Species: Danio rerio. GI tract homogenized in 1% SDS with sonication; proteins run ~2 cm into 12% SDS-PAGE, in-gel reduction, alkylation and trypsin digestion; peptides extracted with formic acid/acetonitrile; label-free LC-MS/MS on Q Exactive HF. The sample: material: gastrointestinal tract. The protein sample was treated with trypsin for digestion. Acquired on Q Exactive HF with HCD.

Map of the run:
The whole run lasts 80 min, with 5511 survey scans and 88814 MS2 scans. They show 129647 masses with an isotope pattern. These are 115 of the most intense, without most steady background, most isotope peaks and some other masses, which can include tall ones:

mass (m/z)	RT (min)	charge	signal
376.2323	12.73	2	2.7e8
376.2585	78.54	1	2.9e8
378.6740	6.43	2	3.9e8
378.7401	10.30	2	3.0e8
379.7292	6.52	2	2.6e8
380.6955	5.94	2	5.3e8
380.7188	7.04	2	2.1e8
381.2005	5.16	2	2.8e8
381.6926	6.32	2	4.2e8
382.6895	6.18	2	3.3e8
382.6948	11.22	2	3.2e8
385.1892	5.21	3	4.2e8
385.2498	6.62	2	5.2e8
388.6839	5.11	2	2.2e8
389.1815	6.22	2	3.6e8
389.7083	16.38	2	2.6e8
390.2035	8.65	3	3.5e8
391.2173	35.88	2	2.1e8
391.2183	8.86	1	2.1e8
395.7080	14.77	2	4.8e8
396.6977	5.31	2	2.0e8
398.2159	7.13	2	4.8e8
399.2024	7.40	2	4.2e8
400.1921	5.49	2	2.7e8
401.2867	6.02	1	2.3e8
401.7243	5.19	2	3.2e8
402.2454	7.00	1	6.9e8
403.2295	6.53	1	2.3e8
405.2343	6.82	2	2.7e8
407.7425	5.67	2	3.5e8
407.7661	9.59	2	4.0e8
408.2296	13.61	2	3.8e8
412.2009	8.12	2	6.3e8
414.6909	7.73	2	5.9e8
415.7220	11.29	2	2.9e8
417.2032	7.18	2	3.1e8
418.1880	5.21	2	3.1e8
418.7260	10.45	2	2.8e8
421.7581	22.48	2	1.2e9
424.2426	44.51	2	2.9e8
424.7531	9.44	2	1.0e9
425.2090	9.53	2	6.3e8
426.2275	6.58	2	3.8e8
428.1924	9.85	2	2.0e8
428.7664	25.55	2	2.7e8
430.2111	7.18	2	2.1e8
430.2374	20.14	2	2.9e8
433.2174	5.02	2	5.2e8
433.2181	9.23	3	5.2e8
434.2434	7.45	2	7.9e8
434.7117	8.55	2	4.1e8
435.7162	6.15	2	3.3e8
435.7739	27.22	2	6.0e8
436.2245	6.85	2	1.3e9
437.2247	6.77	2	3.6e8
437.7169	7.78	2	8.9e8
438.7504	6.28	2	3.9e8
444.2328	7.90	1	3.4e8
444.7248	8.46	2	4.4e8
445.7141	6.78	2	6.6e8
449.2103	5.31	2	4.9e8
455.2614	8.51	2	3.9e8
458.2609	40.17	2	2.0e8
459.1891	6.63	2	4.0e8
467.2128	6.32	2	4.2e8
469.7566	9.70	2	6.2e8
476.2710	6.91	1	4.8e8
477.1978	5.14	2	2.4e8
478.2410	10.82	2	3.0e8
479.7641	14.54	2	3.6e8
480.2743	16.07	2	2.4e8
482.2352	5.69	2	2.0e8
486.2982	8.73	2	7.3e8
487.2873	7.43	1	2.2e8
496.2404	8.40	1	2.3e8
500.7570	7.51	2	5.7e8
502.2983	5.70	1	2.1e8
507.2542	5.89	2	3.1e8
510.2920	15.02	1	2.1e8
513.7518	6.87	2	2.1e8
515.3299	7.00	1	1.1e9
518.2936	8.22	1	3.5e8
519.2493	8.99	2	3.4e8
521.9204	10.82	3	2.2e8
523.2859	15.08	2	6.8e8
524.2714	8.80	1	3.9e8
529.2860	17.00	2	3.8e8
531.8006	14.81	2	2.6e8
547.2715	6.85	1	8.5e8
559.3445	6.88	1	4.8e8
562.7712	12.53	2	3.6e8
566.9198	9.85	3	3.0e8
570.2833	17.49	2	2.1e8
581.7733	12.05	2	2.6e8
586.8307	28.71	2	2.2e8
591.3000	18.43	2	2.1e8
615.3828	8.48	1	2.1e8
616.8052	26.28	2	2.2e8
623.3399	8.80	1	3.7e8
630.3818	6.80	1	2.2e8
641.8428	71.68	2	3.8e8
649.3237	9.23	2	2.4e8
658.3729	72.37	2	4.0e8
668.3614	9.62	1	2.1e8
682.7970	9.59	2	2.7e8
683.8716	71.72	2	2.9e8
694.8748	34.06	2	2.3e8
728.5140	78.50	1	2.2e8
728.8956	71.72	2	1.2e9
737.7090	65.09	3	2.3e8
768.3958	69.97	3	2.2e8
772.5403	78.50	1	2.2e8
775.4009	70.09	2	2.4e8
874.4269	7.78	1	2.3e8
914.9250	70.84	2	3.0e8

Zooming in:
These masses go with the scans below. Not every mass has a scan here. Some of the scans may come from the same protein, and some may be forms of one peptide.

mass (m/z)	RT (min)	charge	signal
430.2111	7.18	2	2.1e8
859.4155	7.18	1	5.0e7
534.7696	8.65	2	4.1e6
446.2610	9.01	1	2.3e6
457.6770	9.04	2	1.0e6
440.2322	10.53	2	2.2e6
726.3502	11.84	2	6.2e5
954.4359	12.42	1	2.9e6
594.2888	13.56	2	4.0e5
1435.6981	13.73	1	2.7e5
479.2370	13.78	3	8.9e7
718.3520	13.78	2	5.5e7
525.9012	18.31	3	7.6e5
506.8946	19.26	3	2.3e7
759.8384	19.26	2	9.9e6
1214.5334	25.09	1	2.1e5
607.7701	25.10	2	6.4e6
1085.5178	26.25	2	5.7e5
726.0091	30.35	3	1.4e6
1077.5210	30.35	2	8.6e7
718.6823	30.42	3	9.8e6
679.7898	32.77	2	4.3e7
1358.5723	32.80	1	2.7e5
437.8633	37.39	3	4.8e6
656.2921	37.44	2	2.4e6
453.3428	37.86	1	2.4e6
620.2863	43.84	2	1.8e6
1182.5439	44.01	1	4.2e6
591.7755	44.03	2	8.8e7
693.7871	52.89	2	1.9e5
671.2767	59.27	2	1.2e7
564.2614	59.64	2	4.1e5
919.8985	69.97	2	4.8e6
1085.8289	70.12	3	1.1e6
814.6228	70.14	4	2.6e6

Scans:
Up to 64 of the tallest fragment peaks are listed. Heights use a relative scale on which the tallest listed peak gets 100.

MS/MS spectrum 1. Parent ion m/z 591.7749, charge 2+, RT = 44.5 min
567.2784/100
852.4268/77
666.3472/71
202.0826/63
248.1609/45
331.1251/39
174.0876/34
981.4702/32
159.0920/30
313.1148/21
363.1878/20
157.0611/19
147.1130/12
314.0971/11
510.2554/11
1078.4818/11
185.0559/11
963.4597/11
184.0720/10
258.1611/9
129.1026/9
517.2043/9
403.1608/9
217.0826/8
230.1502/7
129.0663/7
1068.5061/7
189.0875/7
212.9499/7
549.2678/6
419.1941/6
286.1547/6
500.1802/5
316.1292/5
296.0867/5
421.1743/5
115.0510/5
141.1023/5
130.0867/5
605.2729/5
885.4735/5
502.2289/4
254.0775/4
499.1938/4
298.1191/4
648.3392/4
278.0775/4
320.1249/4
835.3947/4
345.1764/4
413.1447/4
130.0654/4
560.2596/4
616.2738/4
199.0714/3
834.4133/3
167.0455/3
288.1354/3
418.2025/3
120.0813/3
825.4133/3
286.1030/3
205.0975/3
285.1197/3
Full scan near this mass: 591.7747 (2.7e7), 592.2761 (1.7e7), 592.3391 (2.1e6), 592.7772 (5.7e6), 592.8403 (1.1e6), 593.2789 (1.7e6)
Fragment assignments: [(147.1130, "y1"), (248.1609, "y2"), (363.1878, "y3"), (510.2554, "y4"), (567.2784, "y5"), (666.3472, "y6"), (852.4268, "y7"), (981.4702, "y8"), (1068.5061, "y9"), (202.0826, "b2"), (331.1251, "b3"), (517.2043, "b4"), (616.2738, "b5"), (129.1026, "y1-H2O"), (130.0867, "y1-NH3"), (230.1502, "y2-H2O"), (345.1764, "y3-H2O"), (549.2678, "y5-H2O"), (648.3392, "y6-H2O"), (834.4133, "y7-H2O"), (835.3947, "y7-NH3"), (418.2025, "y7-NH3²⁺"), (963.4597, "y8-H2O"), (184.0720, "b2-H2O"), (185.0559, "b2-NH3"), (313.1148, "b3-H2O"), (314.0971, "b3-NH3"), (499.1938, "b4-H2O"), (500.1802, "b4-NH3"), (174.0876, "a2"), (189.0875, "int(SE-CO)"), (199.0714, "int(SE-H2O)"), (205.0975, "int(GF)"), (217.0826, "int(SE)"), (258.1611, "int(WV-CO)"), (286.1547, "int(WV)"), (288.1354, "int(EW-CO)"), (298.1191, "int(EW-H2O)"), (316.1292, "int(EW)"), (320.1249, "int(GFD)"), (403.1608, "int(SEW)"), (419.1941, "int(VGFD)"), (421.1743, "int(GFDT)"), (502.2289, "int(SEWV)"), (120.0813, "immonium F"), (159.0920, "immonium W")]
Candidates, best first: {"NSEWVGFDTK": "99%"}

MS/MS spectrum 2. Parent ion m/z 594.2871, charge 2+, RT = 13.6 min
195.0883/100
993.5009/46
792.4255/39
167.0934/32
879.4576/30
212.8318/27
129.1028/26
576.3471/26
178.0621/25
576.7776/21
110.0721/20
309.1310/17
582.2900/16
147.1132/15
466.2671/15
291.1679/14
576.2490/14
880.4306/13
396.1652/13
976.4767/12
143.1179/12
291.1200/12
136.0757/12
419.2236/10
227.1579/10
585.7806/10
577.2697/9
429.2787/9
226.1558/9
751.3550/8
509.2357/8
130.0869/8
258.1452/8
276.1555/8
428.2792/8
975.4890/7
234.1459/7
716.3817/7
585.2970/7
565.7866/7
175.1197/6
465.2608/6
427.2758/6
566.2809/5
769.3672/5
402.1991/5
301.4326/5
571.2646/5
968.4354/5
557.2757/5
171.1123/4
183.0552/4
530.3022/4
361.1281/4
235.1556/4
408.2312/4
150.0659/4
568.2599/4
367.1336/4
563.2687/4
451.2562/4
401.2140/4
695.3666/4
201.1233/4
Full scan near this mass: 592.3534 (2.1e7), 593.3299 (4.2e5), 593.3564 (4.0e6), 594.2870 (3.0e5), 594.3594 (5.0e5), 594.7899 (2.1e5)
Fragment assignments: [(147.1132, "y1"), (234.1459, "y2"), (291.1679, "y3"), (419.2236, "y4"), (582.2900, "y5"), (695.3666, "y6"), (792.4255, "y7"), (879.4576, "y8"), (993.5009, "y9"), (565.7866, "y10²⁺"), (195.0883, "b2"), (309.1310, "b3"), (396.1652, "b4"), (769.3672, "b7"), (129.1028, "y1-H2O"), (130.0869, "y1-NH3"), (401.2140, "y4-H2O"), (402.1991, "y4-NH3"), (975.4890, "y9-H2O"), (976.4767, "y9-NH3"), (557.2757, "y10-NH3²⁺"), (291.1200, "b3-H2O"), (751.3550, "b7-H2O"), (167.0934, "a2"), (585.2970, "precursor-H2O²⁺"), (585.7806, "precursor-NH3²⁺"), (110.0721, "immonium H"), (136.0757, "immonium Y")]
Candidates, best first: {"GHNSPLYQGSK": "90%"}

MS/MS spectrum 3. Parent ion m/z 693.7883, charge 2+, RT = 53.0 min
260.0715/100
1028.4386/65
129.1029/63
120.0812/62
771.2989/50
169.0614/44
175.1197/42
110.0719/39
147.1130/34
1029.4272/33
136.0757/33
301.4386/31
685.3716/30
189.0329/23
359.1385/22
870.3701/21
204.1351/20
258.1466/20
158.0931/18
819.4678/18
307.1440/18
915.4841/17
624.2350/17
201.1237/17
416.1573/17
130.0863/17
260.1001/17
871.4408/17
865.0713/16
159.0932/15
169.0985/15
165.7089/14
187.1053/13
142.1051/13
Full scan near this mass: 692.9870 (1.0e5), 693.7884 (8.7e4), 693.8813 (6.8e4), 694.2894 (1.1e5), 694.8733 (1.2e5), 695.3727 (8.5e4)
Fragment assignments: [(147.1130, "y1"), (307.1440, "y2"), (624.2350, "y5"), (771.2989, "y6"), (870.3701, "y7"), (1028.4386, "y9"), (189.0329, "b1"), (260.0715, "b2"), (359.1385, "b3"), (416.1573, "b4"), (129.1029, "y1-H2O"), (130.0863, "y1-NH3"), (201.1237, "int(TV)"), (258.1466, "int(VGT)"), (120.0812, "immonium F")]
Candidates, best first: {"[Formyl]-C[Carbamidomethyl]AVGTVFDDSC[Carbamidomethyl]K": "90%"}

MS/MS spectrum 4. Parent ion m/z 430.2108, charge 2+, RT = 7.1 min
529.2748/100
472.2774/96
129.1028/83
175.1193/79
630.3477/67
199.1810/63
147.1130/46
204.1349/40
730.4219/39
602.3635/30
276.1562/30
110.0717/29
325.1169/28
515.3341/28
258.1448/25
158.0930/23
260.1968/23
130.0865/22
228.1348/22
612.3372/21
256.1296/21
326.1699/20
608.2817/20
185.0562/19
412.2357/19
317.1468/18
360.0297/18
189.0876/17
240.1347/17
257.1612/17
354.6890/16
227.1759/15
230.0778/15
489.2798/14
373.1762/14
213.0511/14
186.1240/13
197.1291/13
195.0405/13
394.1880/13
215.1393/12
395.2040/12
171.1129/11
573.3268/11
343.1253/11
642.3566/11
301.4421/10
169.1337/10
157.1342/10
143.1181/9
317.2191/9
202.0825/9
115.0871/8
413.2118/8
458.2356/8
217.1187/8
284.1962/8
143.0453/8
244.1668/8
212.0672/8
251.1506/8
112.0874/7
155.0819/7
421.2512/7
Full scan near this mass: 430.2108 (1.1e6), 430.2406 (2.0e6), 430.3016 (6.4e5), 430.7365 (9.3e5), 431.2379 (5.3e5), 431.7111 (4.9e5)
Fragment assignments: [(147.1130, "y1"), (276.1562, "y2"), (472.2774, "y4"), (573.3268, "y5"), (630.3477, "y6"), (230.0778, "b2"), (129.1028, "y1-H2O"), (130.0865, "y1-NH3"), (258.1448, "y2-H2O"), (612.3372, "y6-H2O"), (212.0672, "b2-H2O"), (213.0511, "b2-NH3"), (202.0825, "a2"), (256.1296, "int(GTP)"), (326.1699, "int(PVE)")]
Candidates, best first: {"DNGTPVEK": "99%"}

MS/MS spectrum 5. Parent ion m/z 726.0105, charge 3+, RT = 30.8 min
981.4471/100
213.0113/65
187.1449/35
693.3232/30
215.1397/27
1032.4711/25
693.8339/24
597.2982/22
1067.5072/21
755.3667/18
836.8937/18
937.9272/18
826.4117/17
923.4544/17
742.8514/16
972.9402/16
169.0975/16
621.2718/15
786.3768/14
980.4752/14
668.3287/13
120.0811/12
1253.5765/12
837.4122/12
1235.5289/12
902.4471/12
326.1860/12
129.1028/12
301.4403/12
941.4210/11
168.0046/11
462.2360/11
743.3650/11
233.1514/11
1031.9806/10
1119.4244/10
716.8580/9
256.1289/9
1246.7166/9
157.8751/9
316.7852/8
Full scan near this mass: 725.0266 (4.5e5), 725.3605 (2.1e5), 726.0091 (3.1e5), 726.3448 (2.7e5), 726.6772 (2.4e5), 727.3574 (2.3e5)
Fragment assignments: no ion series assigned
Candidates, best first: not identified

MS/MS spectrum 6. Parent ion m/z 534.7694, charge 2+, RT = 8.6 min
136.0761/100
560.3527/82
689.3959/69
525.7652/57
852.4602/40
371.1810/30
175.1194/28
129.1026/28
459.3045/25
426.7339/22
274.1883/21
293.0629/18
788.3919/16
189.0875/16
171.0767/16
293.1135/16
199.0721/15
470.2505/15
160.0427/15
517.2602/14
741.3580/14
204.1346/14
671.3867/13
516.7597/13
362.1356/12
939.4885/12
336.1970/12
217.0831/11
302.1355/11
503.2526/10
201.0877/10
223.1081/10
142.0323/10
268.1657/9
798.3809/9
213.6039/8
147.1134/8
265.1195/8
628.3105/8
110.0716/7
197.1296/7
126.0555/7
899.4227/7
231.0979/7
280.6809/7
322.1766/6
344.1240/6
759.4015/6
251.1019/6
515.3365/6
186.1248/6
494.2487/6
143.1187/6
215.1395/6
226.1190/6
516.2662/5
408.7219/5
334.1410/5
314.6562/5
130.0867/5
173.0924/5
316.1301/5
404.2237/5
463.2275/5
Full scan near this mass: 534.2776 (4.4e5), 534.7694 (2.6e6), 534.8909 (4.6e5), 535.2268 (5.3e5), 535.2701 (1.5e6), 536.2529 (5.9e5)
Fragment assignments: [(175.1194, "y1"), (274.1883, "y2"), (459.3045, "y3"), (560.3527, "y4"), (280.6809, "y4²⁺"), (689.3959, "y5"), (852.4602, "y6"), (426.7339, "y6²⁺"), (939.4885, "y7"), (470.2505, "y7²⁺"), (217.0831, "b2"), (671.3867, "y5-H2O"), (336.1970, "y5-H2O²⁺"), (199.0721, "b2-H2O"), (362.1356, "b3-H2O"), (189.0875, "a2"), (525.7652, "precursor-H2O²⁺"), (223.1081, "int(SY-CO)"), (231.0979, "int(ET)"), (251.1019, "int(SY)"), (265.1195, "int(YE-CO)"), (293.1135, "int(YE)"), (136.0761, "immonium Y")]
Candidates, best first: {"ESYETK[Carbamidomethyl]VR": "90%"}

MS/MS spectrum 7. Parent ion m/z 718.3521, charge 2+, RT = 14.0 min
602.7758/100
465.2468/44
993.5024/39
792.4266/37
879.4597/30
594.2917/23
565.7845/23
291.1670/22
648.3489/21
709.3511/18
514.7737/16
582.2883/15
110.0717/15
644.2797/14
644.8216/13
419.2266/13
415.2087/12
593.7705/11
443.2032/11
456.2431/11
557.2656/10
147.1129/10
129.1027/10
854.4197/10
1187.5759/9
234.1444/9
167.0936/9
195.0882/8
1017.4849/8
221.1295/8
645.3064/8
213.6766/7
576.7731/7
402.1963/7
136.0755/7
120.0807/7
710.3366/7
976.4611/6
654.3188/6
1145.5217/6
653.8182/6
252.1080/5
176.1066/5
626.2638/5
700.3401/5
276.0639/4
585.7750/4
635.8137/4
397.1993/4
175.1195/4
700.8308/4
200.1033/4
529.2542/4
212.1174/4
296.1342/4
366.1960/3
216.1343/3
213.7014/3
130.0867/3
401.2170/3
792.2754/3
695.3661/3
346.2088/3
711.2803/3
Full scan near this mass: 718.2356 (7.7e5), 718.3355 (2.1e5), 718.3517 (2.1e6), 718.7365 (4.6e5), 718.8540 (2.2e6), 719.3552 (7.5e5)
Compared with scan 2, the neutral mass is about 248.13 Da heavier. Recurring here: scan 2's y3, y4, y5, y6, y7, y8, y9 and y10²⁺. Shifted by that mass: that scan's b4 to 644.2797 (b6 here), b7 to 1017.4849 (b9 here).
Fragment assignments: [(147.1129, "y1"), (234.1444, "y2"), (291.1670, "y3"), (419.2266, "y4"), (582.2883, "y5"), (695.3661, "y6"), (792.4266, "y7"), (879.4597, "y8"), (993.5024, "y9"), (565.7845, "y10²⁺"), (1187.5759, "y11"), (594.2917, "y11²⁺"), (644.8216, "y12²⁺"), (443.2032, "b4"), (644.2797, "b6"), (854.4197, "b8"), (1017.4849, "b9"), (1145.5217, "b10"), (645.3064, "b12²⁺"), (129.1027, "y1-H2O"), (130.0867, "y1-NH3"), (216.1343, "y2-H2O"), (401.2170, "y4-H2O"), (402.1963, "y4-NH3"), (976.4611, "y9-NH3"), (557.2656, "y10-NH3²⁺"), (585.7750, "y11-NH3²⁺"), (635.8137, "y12-H2O²⁺"), (626.2638, "b6-H2O"), (221.1295, "a2"), (415.2087, "a4"), (709.3511, "precursor-H2O²⁺"), (167.0936, "int(GH-CO)"), (195.0882, "int(GH)"), (252.1080, "int(HN)"), (296.1342, "int(TGH)"), (110.0717, "immonium H"), (120.0807, "immonium F"), (136.0755, "immonium Y")]
Candidates, best first: {"FTGHNSPLYQGSK": "99%"}

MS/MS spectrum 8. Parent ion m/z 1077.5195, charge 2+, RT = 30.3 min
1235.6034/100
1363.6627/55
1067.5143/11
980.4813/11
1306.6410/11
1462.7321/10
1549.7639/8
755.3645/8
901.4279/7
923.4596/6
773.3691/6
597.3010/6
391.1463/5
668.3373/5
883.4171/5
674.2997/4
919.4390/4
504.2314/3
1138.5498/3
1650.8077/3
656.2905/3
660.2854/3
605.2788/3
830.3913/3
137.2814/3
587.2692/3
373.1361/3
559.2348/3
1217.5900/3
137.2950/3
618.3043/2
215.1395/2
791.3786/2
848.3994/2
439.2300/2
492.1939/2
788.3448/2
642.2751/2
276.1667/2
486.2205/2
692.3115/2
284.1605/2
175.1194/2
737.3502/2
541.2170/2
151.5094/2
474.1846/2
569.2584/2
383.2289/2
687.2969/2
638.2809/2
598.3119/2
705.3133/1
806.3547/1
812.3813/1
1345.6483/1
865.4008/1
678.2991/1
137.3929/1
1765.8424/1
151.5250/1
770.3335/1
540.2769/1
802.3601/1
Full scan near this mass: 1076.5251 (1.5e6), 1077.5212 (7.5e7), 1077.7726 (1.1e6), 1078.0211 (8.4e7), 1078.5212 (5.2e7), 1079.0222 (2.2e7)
Fragment assignments: [(175.1194, "y1"), (276.1667, "y2"), (439.2300, "y3"), (540.2769, "y4"), (597.3010, "y5"), (668.3373, "y6"), (755.3645, "y7"), (923.4596, "y9"), (980.4813, "y10"), (1067.5143, "y11"), (1138.5498, "y12"), (1235.6034, "y13"), (618.3043, "y13²⁺"), (1306.6410, "y14"), (1363.6627, "y15"), (1462.7321, "y16"), (1549.7639, "y17"), (1650.8077, "y18"), (1765.8424, "y19"), (883.4171, "y19²⁺"), (215.1395, "b2"), (504.2314, "b5"), (605.2788, "b6"), (692.3115, "b7"), (791.3786, "b8"), (848.3994, "b9"), (919.4390, "b10"), (1217.5900, "y13-H2O"), (1345.6483, "y15-H2O"), (284.1605, "b3-H2O"), (486.2205, "b5-H2O"), (587.2692, "b6-H2O"), (674.2997, "b7-H2O"), (773.3691, "b8-H2O"), (830.3913, "b9-H2O"), (901.4279, "b10-H2O"), (391.1463, "int(TSSD)")]
Candidates, best first: {"LTSSDTSVGAPASGPASAGTYTR": "99%"}

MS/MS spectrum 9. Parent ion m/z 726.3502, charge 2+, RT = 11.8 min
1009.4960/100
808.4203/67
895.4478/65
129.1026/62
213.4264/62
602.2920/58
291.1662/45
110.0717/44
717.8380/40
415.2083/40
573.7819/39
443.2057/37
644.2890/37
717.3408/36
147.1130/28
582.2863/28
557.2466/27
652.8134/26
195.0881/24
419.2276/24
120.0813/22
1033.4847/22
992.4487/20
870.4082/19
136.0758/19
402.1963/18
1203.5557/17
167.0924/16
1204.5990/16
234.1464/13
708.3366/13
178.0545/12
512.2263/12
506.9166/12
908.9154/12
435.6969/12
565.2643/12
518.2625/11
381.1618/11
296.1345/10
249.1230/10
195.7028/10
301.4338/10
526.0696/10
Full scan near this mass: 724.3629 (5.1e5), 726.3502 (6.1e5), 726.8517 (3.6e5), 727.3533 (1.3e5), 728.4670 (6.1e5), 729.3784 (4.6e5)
Relative to scan 7, the neutral mass is about 16.00 Da heavier. Shared peaks include scan 7's b4, b6, y1, y2, y3, y4 and y5. Shifted by that mass: scan 7's b8 to 870.4082, b9 to 1033.4847, y7 to 808.4203, y8 to 895.4478, y9 to 1009.4960.
Fragment assignments: [(147.1130, "y1"), (234.1464, "y2"), (291.1662, "y3"), (419.2276, "y4"), (582.2863, "y5"), (808.4203, "y7"), (895.4478, "y8"), (1009.4960, "y9"), (573.7819, "y10²⁺"), (1203.5557, "y11"), (602.2920, "y11²⁺"), (652.8134, "y12²⁺"), (249.1230, "b2"), (443.2057, "b4"), (557.2466, "b5"), (644.2890, "b6"), (870.4082, "b8"), (1033.4847, "b9"), (129.1026, "y1-H2O"), (402.1963, "y4-NH3"), (565.2643, "y5-NH3"), (992.4487, "y9-NH3"), (415.2083, "a4"), (717.3408, "precursor-H2O²⁺"), (717.8380, "precursor-NH3²⁺"), (167.0924, "int(GH-CO)"), (195.0881, "int(GH)"), (296.1345, "int(TGH)"), (518.2625, "int(P[Oxidation]LYQ)"), (110.0717, "immonium H"), (120.0813, "immonium F"), (136.0758, "immonium Y")]
Candidates, best first: {"FTGHNSP[Oxidation]LYQGSK": "75%"}

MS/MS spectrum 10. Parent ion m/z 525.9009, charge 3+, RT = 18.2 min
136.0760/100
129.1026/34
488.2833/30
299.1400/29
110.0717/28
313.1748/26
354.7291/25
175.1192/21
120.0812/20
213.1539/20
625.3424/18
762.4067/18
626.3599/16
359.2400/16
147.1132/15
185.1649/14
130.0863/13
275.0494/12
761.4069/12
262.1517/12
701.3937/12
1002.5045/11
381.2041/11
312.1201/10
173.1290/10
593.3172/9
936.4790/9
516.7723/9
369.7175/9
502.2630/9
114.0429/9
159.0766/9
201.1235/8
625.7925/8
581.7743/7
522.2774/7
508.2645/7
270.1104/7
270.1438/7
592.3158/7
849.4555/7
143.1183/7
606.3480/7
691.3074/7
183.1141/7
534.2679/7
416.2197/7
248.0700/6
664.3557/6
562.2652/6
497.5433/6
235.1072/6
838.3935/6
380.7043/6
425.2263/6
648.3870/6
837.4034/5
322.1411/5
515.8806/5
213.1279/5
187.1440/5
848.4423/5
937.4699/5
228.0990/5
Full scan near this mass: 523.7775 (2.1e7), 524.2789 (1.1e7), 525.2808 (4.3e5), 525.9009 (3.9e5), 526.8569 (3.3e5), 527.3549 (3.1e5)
Fragment assignments: [(147.1132, "y1"), (1002.5045, "y9"), (581.7743, "y10²⁺"), (129.1026, "y1-H2O"), (130.0863, "y1-NH3"), (299.1400, "a2"), (110.0717, "immonium H"), (120.0812, "immonium F"), (136.0760, "immonium Y")]
Candidates, best first: {"YYSC[Carbamidomethyl]AGGH[Carbamidomethyl]TFVEK": "20%", "YYSC[Carbamidomethyl]AGGHTFVE[Carbamidomethyl]K": "10%"}

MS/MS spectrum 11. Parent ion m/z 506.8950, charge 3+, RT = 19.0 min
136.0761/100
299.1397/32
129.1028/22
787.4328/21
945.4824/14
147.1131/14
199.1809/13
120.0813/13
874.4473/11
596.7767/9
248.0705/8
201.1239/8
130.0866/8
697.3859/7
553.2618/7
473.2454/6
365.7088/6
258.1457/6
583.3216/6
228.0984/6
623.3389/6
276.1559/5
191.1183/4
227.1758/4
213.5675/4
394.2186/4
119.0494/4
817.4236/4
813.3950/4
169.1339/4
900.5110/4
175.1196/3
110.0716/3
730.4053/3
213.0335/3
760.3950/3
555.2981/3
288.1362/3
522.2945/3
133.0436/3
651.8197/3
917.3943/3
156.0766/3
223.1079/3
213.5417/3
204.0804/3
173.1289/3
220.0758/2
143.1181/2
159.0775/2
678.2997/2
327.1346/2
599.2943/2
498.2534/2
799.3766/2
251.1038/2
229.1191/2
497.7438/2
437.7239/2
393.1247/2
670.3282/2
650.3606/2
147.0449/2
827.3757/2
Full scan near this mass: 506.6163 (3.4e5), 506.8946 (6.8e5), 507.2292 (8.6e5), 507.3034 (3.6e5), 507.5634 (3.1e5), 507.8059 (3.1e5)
Fragment assignments: [(147.1131, "y1"), (276.1559, "y2"), (522.2945, "y4"), (623.3389, "y5"), (760.3950, "y6"), (817.4236, "y7"), (874.4473, "y8"), (437.7239, "y8²⁺"), (945.4824, "y9"), (473.2454, "y9²⁺"), (553.2618, "y10²⁺"), (596.7767, "y11²⁺"), (678.2997, "y12²⁺"), (327.1346, "b2"), (129.1028, "y1-H2O"), (130.0866, "y1-NH3"), (258.1457, "y2-H2O"), (299.1397, "a2"), (201.1239, "int(VE-CO)"), (220.0758, "int(SC[Carbamidomethyl]-CO)"), (223.1079, "int(YS-CO)"), (229.1191, "int(VE)"), (248.0705, "int(SC[Carbamidomethyl])"), (251.1038, "int(YS)"), (110.0716, "immonium H"), (120.0813, "immonium F"), (133.0436, "immonium C(cam)"), (136.0761, "immonium Y")]
Candidates, best first: {"YYSC[Carbamidomethyl]AGGHTFVEK": "99%"}

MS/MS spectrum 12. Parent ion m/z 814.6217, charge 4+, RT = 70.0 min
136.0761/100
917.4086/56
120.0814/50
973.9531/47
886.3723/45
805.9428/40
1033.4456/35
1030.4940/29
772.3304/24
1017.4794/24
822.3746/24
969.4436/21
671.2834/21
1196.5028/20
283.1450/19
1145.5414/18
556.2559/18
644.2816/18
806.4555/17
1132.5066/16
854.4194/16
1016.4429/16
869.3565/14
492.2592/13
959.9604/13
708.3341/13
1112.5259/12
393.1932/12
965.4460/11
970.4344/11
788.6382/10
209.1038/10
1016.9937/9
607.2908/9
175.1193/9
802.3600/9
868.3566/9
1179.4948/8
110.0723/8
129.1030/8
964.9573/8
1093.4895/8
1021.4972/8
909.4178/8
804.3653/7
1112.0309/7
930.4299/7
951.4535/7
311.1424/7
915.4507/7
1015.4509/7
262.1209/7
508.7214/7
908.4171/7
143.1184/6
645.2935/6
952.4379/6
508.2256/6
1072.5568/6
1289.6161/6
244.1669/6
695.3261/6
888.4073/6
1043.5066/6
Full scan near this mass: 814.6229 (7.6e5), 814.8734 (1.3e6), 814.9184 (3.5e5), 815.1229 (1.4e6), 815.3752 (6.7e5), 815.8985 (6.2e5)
Compared with scan 7, this peptide measures about 1819.77 Da heavier. The peaks in common include that scan's b6, b8, b9 and b10.
Fragment assignments: [(175.1193, "y1"), (393.1932, "y3"), (556.2559, "y4"), (671.2834, "y5"), (772.3304, "y6"), (886.3723, "y7"), (1033.4456, "y8"), (1196.5028, "y9"), (644.2816, "b6"), (854.4194, "b8"), (1017.4794, "b9"), (1145.5414, "b10"), (917.4086, "b17²⁺"), (973.9531, "b18²⁺"), (1030.4940, "b19²⁺"), (1112.0309, "b20²⁺"), (492.2592, "y4-CH4SO"), (708.3341, "y6-CH4SO"), (868.3566, "y7-H2O"), (869.3565, "y7-NH3"), (969.4436, "y8-CH4SO"), (508.2256, "y8-H2O²⁺"), (1132.5066, "y9-CH4SO"), (822.3746, "b15-H2O²⁺"), (965.4460, "b18-NH3²⁺"), (1021.4972, "b19-H2O²⁺"), (262.1209, "int(FN)"), (283.1450, "int(YF-CO)"), (311.1424, "int(YF)"), (110.0723, "immonium H"), (120.0814, "immonium F"), (136.0761, "immonium Y"), (1112.5259, "b20²⁺ isotope")]
Candidates, best first: {"FTGHNSPLYQGSKDEGDLIYFNTDYAM[Oxidation]R": "99%"}

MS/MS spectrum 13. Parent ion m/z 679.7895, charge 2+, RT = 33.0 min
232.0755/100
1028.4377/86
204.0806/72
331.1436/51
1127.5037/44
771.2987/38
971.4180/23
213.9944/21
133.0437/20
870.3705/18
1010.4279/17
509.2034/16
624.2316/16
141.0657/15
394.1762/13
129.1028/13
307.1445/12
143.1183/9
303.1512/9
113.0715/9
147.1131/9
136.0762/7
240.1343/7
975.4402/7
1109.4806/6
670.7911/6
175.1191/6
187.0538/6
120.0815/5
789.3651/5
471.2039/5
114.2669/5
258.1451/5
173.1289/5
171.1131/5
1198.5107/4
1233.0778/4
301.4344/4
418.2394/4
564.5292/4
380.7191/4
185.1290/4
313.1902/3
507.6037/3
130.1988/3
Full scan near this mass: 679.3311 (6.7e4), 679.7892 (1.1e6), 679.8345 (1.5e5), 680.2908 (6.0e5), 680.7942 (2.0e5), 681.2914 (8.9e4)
Compared with scan 3, this peptide measures about 28.00 Da lighter. Shared peaks include scan 3's y1, y2, y5, y6, y7 and y9. Moved by the same mass: scan 3's b2 to 232.0755, b3 to 331.1436.
Fragment assignments: [(147.1131, "y1"), (307.1445, "y2"), (394.1762, "y3"), (509.2034, "y4"), (624.2316, "y5"), (771.2987, "y6"), (870.3705, "y7"), (971.4180, "y8"), (1028.4377, "y9"), (1127.5037, "y10"), (232.0755, "b2"), (331.1436, "b3"), (129.1028, "y1-H2O"), (1010.4279, "y9-H2O"), (471.2039, "b5-H2O"), (133.0437, "a1"), (204.0806, "a2"), (303.1512, "a3"), (670.7911, "precursor-H2O²⁺"), (143.1183, "int(AV-CO)"), (171.1131, "int(AV)"), (240.1343, "int(VGT-H2O)"), (258.1451, "int(VGT)"), (120.0815, "immonium F")]
Candidates, best first: {"C[Carbamidomethyl]AVGTVFDDSC[Carbamidomethyl]K": "99%"}

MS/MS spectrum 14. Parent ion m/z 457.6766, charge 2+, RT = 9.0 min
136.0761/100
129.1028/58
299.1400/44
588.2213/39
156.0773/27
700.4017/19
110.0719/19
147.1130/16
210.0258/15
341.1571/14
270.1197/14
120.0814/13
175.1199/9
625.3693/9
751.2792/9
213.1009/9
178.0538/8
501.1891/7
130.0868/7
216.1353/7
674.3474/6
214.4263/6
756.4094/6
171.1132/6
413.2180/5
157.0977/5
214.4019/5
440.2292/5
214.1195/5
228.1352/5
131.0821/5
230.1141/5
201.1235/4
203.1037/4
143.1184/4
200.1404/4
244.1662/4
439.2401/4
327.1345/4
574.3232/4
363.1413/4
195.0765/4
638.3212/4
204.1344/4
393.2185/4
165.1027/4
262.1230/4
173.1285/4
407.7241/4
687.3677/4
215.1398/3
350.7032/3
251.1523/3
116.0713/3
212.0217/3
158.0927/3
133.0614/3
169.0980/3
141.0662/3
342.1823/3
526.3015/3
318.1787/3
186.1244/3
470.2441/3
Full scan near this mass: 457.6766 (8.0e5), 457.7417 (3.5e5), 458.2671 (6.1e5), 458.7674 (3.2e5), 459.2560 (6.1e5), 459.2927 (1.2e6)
Relative to scan 11, the neutral mass is about 604.32 Da lighter. Recurring here: that scan's b2. Shifted by that mass: scan 11's y7 to 213.1009 (y2 here), y8 to 270.1197 (y3 here), y9 to 341.1571 (y4 here).
Fragment assignments: [(156.0773, "y1"), (213.1009, "y2"), (270.1197, "y3"), (341.1571, "y4"), (501.1891, "y5"), (588.2213, "y6"), (751.2792, "y7"), (327.1345, "b2"), (299.1400, "a2"), (110.0719, "immonium H"), (136.0761, "immonium Y")]
Candidates, best first: {"YYSC[Carbamidomethyl]AGGH": "99%"}

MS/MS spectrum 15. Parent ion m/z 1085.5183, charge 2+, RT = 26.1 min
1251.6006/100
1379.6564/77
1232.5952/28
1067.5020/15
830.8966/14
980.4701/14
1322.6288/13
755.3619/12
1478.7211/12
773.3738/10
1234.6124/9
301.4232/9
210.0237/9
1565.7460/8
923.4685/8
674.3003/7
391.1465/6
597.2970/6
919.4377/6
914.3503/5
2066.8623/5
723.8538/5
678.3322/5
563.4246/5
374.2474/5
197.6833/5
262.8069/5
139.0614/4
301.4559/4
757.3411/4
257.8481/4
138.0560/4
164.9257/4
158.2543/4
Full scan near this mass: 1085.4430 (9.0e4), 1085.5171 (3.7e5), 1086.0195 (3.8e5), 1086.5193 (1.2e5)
Fragment assignments: [(597.2970, "y5"), (755.3619, "y7"), (923.4685, "y9"), (980.4701, "y10"), (1067.5020, "y11"), (1251.6006, "y13"), (1322.6288, "y14"), (1379.6564, "y15"), (1478.7211, "y16"), (1565.7460, "y17"), (919.4377, "b10"), (674.3003, "b7-H2O"), (773.3738, "b8-H2O"), (391.1465, "int(TSSD)")]
Candidates, best first: {"LTSSDTSVGAP[Oxidation]ASGPASAGTYTR": "40%"}

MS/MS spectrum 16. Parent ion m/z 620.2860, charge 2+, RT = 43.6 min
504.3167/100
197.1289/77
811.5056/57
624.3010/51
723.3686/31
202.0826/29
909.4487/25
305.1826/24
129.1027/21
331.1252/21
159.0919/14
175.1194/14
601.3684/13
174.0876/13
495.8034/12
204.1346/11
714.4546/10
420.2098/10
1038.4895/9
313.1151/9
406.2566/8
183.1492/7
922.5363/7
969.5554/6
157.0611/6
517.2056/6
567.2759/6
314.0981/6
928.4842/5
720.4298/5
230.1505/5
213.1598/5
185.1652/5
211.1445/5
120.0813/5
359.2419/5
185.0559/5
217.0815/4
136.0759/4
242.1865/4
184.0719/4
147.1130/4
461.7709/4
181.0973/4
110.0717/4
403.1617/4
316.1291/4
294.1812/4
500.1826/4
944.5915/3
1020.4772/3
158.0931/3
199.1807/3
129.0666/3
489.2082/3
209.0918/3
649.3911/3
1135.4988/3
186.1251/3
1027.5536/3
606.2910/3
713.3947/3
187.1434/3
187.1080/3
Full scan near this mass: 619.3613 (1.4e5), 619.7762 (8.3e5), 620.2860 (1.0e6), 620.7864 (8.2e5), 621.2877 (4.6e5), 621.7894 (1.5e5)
Compared with scan 1, the neutral mass is about 57.02 Da heavier. Recurring here: that scan's b2, b3 and b4. Shifted by that mass: that scan's y1 to 204.1346, y2 to 305.1826, y3 to 420.2098, y4 to 567.2759, y5 to 624.3010.
Fragment assignments: [(204.1346, "y1"), (305.1826, "y2"), (420.2098, "y3"), (567.2759, "y4"), (624.3010, "y5"), (723.3686, "y6"), (909.4487, "y7"), (1038.4895, "y8"), (202.0826, "b2"), (331.1252, "b3"), (517.2056, "b4"), (186.1251, "y1-H2O"), (187.1080, "y1-NH3"), (606.2910, "y5-H2O"), (1020.4772, "y8-H2O"), (184.0719, "b2-H2O"), (185.0559, "b2-NH3"), (313.1151, "b3-H2O"), (314.0981, "b3-NH3"), (500.1826, "b4-NH3"), (174.0876, "a2"), (489.2082, "a4"), (403.1617, "int(SEW)"), (120.0813, "immonium F"), (159.0919, "immonium W")]
Candidates, best first: {"NSEWVGFDTK[Carbamidomethyl]": "70%", "NSEWVGFD[Carbamidomethyl]TK": "5%"}

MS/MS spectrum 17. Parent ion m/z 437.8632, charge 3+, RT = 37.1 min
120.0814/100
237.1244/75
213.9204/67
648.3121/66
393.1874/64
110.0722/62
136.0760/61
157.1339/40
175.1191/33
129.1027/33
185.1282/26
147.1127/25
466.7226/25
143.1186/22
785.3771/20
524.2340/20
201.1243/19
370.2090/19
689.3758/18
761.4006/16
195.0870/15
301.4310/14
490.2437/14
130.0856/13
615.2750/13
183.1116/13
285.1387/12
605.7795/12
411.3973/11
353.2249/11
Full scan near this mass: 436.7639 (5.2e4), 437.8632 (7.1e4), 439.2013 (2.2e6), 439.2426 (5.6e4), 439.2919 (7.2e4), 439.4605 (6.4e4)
Fragment assignments: [(175.1191, "y1"), (490.2437, "y3"), (648.3121, "y5"), (785.3771, "y6"), (393.1874, "y6²⁺"), (466.7226, "y7²⁺"), (524.2340, "y8²⁺"), (605.7795, "y9²⁺"), (237.1244, "a2"), (195.0870, "int(HG)"), (110.0722, "immonium H"), (120.0814, "immonium F"), (136.0760, "immonium Y")]
Candidates, best first: {"TYDFHGTWER": "99%"}

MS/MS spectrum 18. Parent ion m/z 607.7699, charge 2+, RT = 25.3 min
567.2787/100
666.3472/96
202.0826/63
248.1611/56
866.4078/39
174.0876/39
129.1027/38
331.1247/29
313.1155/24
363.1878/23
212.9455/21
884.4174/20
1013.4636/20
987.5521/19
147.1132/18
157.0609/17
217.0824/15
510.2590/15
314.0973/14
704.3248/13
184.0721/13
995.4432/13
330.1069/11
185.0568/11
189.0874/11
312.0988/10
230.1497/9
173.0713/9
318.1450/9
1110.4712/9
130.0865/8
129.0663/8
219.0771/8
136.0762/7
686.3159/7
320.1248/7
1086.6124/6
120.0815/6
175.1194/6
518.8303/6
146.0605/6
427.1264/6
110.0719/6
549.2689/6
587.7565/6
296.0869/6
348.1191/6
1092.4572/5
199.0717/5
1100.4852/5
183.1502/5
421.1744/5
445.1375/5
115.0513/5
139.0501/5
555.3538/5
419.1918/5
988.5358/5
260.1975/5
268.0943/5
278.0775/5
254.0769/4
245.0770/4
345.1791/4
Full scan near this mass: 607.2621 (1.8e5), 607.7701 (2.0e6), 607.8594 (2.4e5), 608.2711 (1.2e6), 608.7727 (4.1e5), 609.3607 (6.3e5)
Relative to scan 1, the neutral mass is about 31.99 Da heavier. The peaks in common include that scan's b2, b3, y1, y2, y3, y4, y5 and y6. Moved by the same mass: that scan's y7 to 884.4174, y8 to 1013.4636, y9 to 1100.4852.
Fragment assignments: [(147.1132, "y1"), (248.1611, "y2"), (363.1878, "y3"), (510.2590, "y4"), (567.2787, "y5"), (666.3472, "y6"), (884.4174, "y7"), (1013.4636, "y8"), (1100.4852, "y9"), (202.0826, "b2"), (331.1247, "b3"), (129.1027, "y1-H2O"), (130.0865, "y1-NH3"), (230.1497, "y2-H2O"), (345.1791, "y3-H2O"), (549.2689, "y5-H2O"), (866.4078, "y7-H2O"), (995.4432, "y8-H2O"), (184.0721, "b2-H2O"), (185.0568, "b2-NH3"), (313.1155, "b3-H2O"), (314.0973, "b3-NH3"), (174.0876, "a2"), (189.0874, "int(SE-CO)"), (199.0717, "int(SE-H2O)"), (217.0824, "int(SE)"), (318.1450, "int(W[Dioxidation]V)"), (320.1248, "int(GFD)"), (330.1069, "int(EW[Dioxidation]-H2O)"), (348.1191, "int(EW[Dioxidation])"), (419.1918, "int(VGFD)"), (421.1744, "int(GFDT)"), (120.0815, "immonium F")]
Candidates, best first: {"NSEW[Dioxidation]VGFDTK": "90%"}

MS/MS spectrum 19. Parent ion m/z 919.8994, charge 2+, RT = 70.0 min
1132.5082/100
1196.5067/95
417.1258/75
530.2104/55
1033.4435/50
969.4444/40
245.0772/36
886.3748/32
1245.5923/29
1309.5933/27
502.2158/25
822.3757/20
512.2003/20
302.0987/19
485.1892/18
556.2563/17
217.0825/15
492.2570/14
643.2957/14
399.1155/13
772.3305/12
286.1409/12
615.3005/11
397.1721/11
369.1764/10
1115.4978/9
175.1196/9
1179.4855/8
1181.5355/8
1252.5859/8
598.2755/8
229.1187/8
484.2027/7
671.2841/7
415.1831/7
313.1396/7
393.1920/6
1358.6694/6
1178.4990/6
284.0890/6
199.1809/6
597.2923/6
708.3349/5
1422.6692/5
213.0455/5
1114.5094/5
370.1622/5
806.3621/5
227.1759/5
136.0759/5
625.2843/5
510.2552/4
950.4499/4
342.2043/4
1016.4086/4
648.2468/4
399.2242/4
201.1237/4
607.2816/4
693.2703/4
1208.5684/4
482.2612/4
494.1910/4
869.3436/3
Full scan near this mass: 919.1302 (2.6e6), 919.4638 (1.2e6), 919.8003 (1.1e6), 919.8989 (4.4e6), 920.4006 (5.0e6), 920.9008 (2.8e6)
Relative to scan 12, this peptide measures about 1416.67 Da lighter. The peaks in common include scan 12's y1, y3, y4, y5, y6, y7, y8 and y9.
Fragment assignments: [(175.1196, "y1"), (393.1920, "y3"), (556.2563, "y4"), (671.2841, "y5"), (772.3305, "y6"), (886.3748, "y7"), (1033.4435, "y8"), (1196.5067, "y9"), (1309.5933, "y10"), (1422.6692, "y11"), (245.0772, "b2"), (302.0987, "b3"), (417.1258, "b4"), (530.2104, "b5"), (643.2957, "b6"), (806.3621, "b7"), (492.2570, "y4-CH4SO"), (607.2816, "y5-CH4SO"), (708.3349, "y6-CH4SO"), (822.3757, "y7-CH4SO"), (869.3436, "y7-NH3"), (969.4444, "y8-CH4SO"), (1016.4086, "y8-NH3"), (1132.5082, "y9-CH4SO"), (1178.4990, "y9-H2O"), (1179.4855, "y9-NH3"), (1245.5923, "y10-CH4SO"), (1358.6694, "y11-CH4SO"), (284.0890, "b3-H2O"), (399.1155, "b4-H2O"), (512.2003, "b5-H2O"), (625.2843, "b6-H2O"), (217.0825, "a2"), (502.2158, "a5"), (615.3005, "a6"), (199.1809, "int(LI-CO)"), (201.1237, "int(DL-CO)"), (227.1759, "int(LI)"), (229.1187, "int(DL)"), (286.1409, "int(GDL)"), (342.2043, "int(DLI)"), (399.2242, "int(GDLI)"), (415.1831, "int(EGDL)"), (494.1910, "int(NTDY)"), (136.0759, "immonium Y")]
Candidates, best first: {"DEGDLIYFNTDYAM[Oxidation]R": "99%"}

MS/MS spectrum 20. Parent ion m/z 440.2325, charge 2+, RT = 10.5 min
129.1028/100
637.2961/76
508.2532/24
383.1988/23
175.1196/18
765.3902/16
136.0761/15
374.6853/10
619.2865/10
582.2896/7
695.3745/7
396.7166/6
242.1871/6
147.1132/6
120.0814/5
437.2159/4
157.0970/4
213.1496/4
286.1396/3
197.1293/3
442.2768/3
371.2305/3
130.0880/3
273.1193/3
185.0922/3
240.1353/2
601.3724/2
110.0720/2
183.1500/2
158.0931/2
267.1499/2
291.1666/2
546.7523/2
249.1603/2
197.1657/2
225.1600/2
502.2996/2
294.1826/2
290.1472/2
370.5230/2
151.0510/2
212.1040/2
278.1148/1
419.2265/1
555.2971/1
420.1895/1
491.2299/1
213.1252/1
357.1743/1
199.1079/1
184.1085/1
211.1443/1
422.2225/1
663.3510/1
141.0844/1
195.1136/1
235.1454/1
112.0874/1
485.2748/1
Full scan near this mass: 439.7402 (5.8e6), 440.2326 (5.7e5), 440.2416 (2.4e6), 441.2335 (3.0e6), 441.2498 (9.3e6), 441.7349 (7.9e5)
Compared with scan 2, the neutral mass is about 308.11 Da lighter. The peaks in common include scan 2's y1, y3, y4, y5 and y6.
Fragment assignments: [(147.1132, "y1"), (291.1666, "y3"), (419.2265, "y4"), (582.2896, "y5"), (695.3745, "y6"), (396.7166, "y7²⁺"), (185.0922, "b2"), (129.1028, "y1-H2O"), (130.0880, "y1-NH3"), (157.0970, "a2"), (136.0761, "immonium Y")]
Candidates, best first: {"SPLYQGSK": "90%"}

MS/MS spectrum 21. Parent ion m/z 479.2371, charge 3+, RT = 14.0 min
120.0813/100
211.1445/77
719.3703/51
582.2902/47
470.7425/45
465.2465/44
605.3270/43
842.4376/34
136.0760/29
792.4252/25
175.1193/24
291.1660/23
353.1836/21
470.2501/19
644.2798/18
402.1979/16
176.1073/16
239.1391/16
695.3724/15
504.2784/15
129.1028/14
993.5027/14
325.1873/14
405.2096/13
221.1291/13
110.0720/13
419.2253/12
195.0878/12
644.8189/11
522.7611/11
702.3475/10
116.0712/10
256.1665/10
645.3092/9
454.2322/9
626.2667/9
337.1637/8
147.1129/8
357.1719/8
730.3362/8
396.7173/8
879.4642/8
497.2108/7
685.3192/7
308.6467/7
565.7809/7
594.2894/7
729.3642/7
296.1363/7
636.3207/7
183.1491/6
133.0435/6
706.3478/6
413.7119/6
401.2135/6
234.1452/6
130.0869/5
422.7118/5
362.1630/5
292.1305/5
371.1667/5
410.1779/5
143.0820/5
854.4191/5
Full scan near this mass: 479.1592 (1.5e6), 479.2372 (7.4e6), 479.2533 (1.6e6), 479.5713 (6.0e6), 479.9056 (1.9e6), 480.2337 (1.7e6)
Same neutral mass as scan 7, at another charge and at about the same time. Shared peaks include that scan's y5, y6, y7, y8, y9, y10²⁺, y11²⁺ and y12²⁺.
Fragment assignments: [(147.1129, "y1"), (234.1452, "y2"), (291.1660, "y3"), (419.2253, "y4"), (582.2902, "y5"), (695.3724, "y6"), (792.4252, "y7"), (396.7173, "y7²⁺"), (879.4642, "y8"), (993.5027, "y9"), (565.7809, "y10²⁺"), (594.2894, "y11²⁺"), (644.8189, "y12²⁺"), (644.2798, "b6"), (371.1667, "b7²⁺"), (854.4191, "b8"), (129.1028, "y1-H2O"), (130.0869, "y1-NH3"), (401.2135, "y4-H2O"), (402.1979, "y4-NH3"), (626.2667, "b6-H2O"), (362.1630, "b7-H2O²⁺"), (221.1291, "a2"), (183.1491, "int(PL-CO)"), (195.0878, "int(GH)"), (211.1445, "int(PL)"), (292.1305, "int(YQ)"), (296.1363, "int(TGH)"), (410.1779, "int(TGHN)"), (110.0720, "immonium H"), (120.0813, "immonium F"), (136.0760, "immonium Y")]
Candidates, best first: {"FTGHNSPLYQGSK": "99%"}

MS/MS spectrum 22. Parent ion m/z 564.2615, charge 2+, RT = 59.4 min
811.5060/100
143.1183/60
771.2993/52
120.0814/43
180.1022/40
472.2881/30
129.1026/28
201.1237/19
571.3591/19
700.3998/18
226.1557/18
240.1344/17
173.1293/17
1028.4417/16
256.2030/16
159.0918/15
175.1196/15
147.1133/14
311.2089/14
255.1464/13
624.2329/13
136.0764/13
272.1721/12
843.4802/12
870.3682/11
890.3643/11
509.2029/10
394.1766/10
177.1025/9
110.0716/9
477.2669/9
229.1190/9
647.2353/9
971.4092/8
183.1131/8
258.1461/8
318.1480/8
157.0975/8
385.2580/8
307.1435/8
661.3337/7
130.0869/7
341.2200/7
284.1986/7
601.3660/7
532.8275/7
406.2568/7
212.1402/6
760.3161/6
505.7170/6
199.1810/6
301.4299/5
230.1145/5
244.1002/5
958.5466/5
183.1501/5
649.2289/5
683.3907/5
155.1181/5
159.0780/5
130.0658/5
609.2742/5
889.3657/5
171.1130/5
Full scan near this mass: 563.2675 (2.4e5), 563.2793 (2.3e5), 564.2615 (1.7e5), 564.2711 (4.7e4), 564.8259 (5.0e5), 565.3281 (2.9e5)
Against scan 13, this peptide measures about 231.06 Da lighter. The peaks in common include that scan's y2, y3, y4, y5, y6, y7, y8 and y9.
Fragment assignments: [(147.1133, "y1"), (307.1435, "y2"), (394.1766, "y3"), (509.2029, "y4"), (624.2329, "y5"), (771.2993, "y6"), (870.3682, "y7"), (971.4092, "y8"), (1028.4417, "y9"), (157.0975, "b2"), (258.1461, "b3"), (130.0869, "y1-NH3"), (505.7170, "y9-H2O²⁺"), (240.1344, "b3-H2O"), (129.1026, "a2"), (120.0814, "immonium F")]
Candidates, best first: {"VGTVFDDSC[Carbamidomethyl]K": "90%"}

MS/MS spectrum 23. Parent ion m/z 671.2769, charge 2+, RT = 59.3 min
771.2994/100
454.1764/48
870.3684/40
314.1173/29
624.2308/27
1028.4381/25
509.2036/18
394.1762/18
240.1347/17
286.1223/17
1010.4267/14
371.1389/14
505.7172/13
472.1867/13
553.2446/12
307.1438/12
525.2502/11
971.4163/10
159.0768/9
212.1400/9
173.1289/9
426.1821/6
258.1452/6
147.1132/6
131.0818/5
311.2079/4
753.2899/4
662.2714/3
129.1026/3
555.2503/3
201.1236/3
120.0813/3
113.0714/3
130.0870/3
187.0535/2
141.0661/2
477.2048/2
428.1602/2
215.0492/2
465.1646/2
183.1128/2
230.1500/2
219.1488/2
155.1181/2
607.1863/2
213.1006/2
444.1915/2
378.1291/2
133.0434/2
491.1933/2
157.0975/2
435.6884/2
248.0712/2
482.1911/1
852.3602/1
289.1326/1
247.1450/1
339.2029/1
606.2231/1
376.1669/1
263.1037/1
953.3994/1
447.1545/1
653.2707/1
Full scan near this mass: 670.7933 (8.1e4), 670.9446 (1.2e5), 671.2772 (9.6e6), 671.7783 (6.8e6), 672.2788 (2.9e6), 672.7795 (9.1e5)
Against scan 13, this peptide measures about 17.03 Da lighter. The peaks in common include scan 13's y2, y3, y4, y5, y6, y7, y8 and y9. Moved by the same mass: that scan's b2 to 215.0492, b3 to 314.1173.
Fragment assignments: [(147.1132, "y1"), (307.1438, "y2"), (394.1762, "y3"), (509.2036, "y4"), (624.2308, "y5"), (771.2994, "y6"), (870.3684, "y7"), (435.6884, "y7²⁺"), (971.4163, "y8"), (1028.4381, "y9"), (215.0492, "b2"), (314.1173, "b3"), (371.1389, "b4"), (472.1867, "b5"), (129.1026, "y1-H2O"), (130.0870, "y1-NH3"), (289.1326, "y2-H2O"), (376.1669, "y3-H2O"), (491.1933, "y4-H2O"), (606.2231, "y5-H2O"), (753.2899, "y6-H2O"), (852.3602, "y7-H2O"), (953.3994, "y8-H2O"), (477.2048, "y8-H2O²⁺"), (1010.4267, "y9-H2O"), (505.7172, "y9-H2O²⁺"), (555.2503, "y10-H2O²⁺"), (454.1764, "b5-H2O"), (553.2446, "b6-H2O"), (187.0535, "a2"), (286.1223, "a3"), (444.1915, "a5"), (662.2714, "precursor-H2O²⁺"), (131.0818, "int(GT-CO)"), (141.0661, "int(GT-H2O)"), (157.0975, "int(VG)"), (159.0768, "int(GT)"), (173.1289, "int(TV-CO)"), (183.1128, "int(TV-H2O)"), (201.1236, "int(TV)"), (219.1488, "int(VF-CO)"), (240.1347, "int(VGT-H2O)"), (247.1450, "int(VF)"), (248.0712, "int(SC[Carbamidomethyl])"), (258.1452, "int(VGT)"), (263.1037, "int(FD)"), (378.1291, "int(FDD)"), (465.1646, "int(FDDS)"), (120.0813, "immonium F"), (133.0434, "immonium C(cam)")]
Candidates, best first: {"C[Pyro-carbamidomethyl]AVGTVFDDSC[Carbamidomethyl]K": "75%"}

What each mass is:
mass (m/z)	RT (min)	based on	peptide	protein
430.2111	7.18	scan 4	DNGTPVEK	chia.3
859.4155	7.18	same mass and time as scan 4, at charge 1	DNGTPVEK	chia.3
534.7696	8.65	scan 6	ESYETK[Carbamidomethyl]VR	chia.3
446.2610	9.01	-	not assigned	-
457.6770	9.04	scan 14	YYSC[Carbamidomethyl]AGGH	chia.3
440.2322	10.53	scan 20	SPLYQGSK	chia.3
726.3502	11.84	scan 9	FTGHNSP[Oxidation]LYQGSK (uncertain)	chia.3, if the peptide is right
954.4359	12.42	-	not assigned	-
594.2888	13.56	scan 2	GHNSPLYQGSK	chia.3
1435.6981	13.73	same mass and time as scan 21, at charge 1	FTGHNSPLYQGSK	chia.3
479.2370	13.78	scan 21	FTGHNSPLYQGSK	chia.3
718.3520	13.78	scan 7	FTGHNSPLYQGSK	chia.3
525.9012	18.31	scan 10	YYSC[Carbamidomethyl]AGGH[Carbamidomethyl]TFVEK (only a guess)	chia.3, if the peptide is right
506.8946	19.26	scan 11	YYSC[Carbamidomethyl]AGGHTFVEK	chia.3
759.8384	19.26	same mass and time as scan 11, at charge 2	YYSC[Carbamidomethyl]AGGHTFVEK	chia.3
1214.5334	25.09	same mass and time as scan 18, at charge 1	NSEW[Dioxidation]VGFDTK	chia.3
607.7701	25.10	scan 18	NSEW[Dioxidation]VGFDTK	chia.3
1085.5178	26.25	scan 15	LTSSDTSVGAP[Oxidation]ASGPASAGTYTR (only a guess)	chia.3, if the peptide is right
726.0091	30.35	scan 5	not assigned	-
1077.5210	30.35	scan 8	LTSSDTSVGAPASGPASAGTYTR	chia.3
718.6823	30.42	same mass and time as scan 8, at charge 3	LTSSDTSVGAPASGPASAGTYTR	chia.3
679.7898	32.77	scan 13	C[Carbamidomethyl]AVGTVFDDSC[Carbamidomethyl]K	chia.3
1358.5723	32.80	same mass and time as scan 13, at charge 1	C[Carbamidomethyl]AVGTVFDDSC[Carbamidomethyl]K	chia.3
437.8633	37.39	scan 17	TYDFHGTWER	chia.3
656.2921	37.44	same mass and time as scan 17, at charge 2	TYDFHGTWER	chia.3
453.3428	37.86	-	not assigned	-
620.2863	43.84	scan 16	NSEWVGFDTK[Carbamidomethyl] (uncertain)	chia.3, if the peptide is right
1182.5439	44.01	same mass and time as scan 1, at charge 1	NSEWVGFDTK	chia.3
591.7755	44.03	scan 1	NSEWVGFDTK	chia.3
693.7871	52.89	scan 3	[Formyl]-C[Carbamidomethyl]AVGTVFDDSC[Carbamidomethyl]K	chia.3
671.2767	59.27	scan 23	C[Pyro-carbamidomethyl]AVGTVFDDSC[Carbamidomethyl]K (uncertain)	chia.3, if the peptide is right
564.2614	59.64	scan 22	VGTVFDDSC[Carbamidomethyl]K	chia.3
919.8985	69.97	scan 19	DEGDLIYFNTDYAM[Oxidation]R	chia.3
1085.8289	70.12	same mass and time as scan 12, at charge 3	FTGHNSPLYQGSKDEGDLIYFNTDYAM[Oxidation]R	chia.3
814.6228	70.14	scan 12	FTGHNSPLYQGSKDEGDLIYFNTDYAM[Oxidation]R	chia.3

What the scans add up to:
- Scans 1, 2, 3, 4, 6, 7, 8, 11, 12, 13, 14, 17, 18, 19, 20, 21 and 22: 14 peptides of Chitinase, acidic.3 isoform X1 (chia.3, A0AC58GPZ0). These scans cover residues 211-248, 252-259, 273-295, 328-345 and 440-464 of its 471 residues. Scans 9, 10, 15, 16 and 23 may belong here too.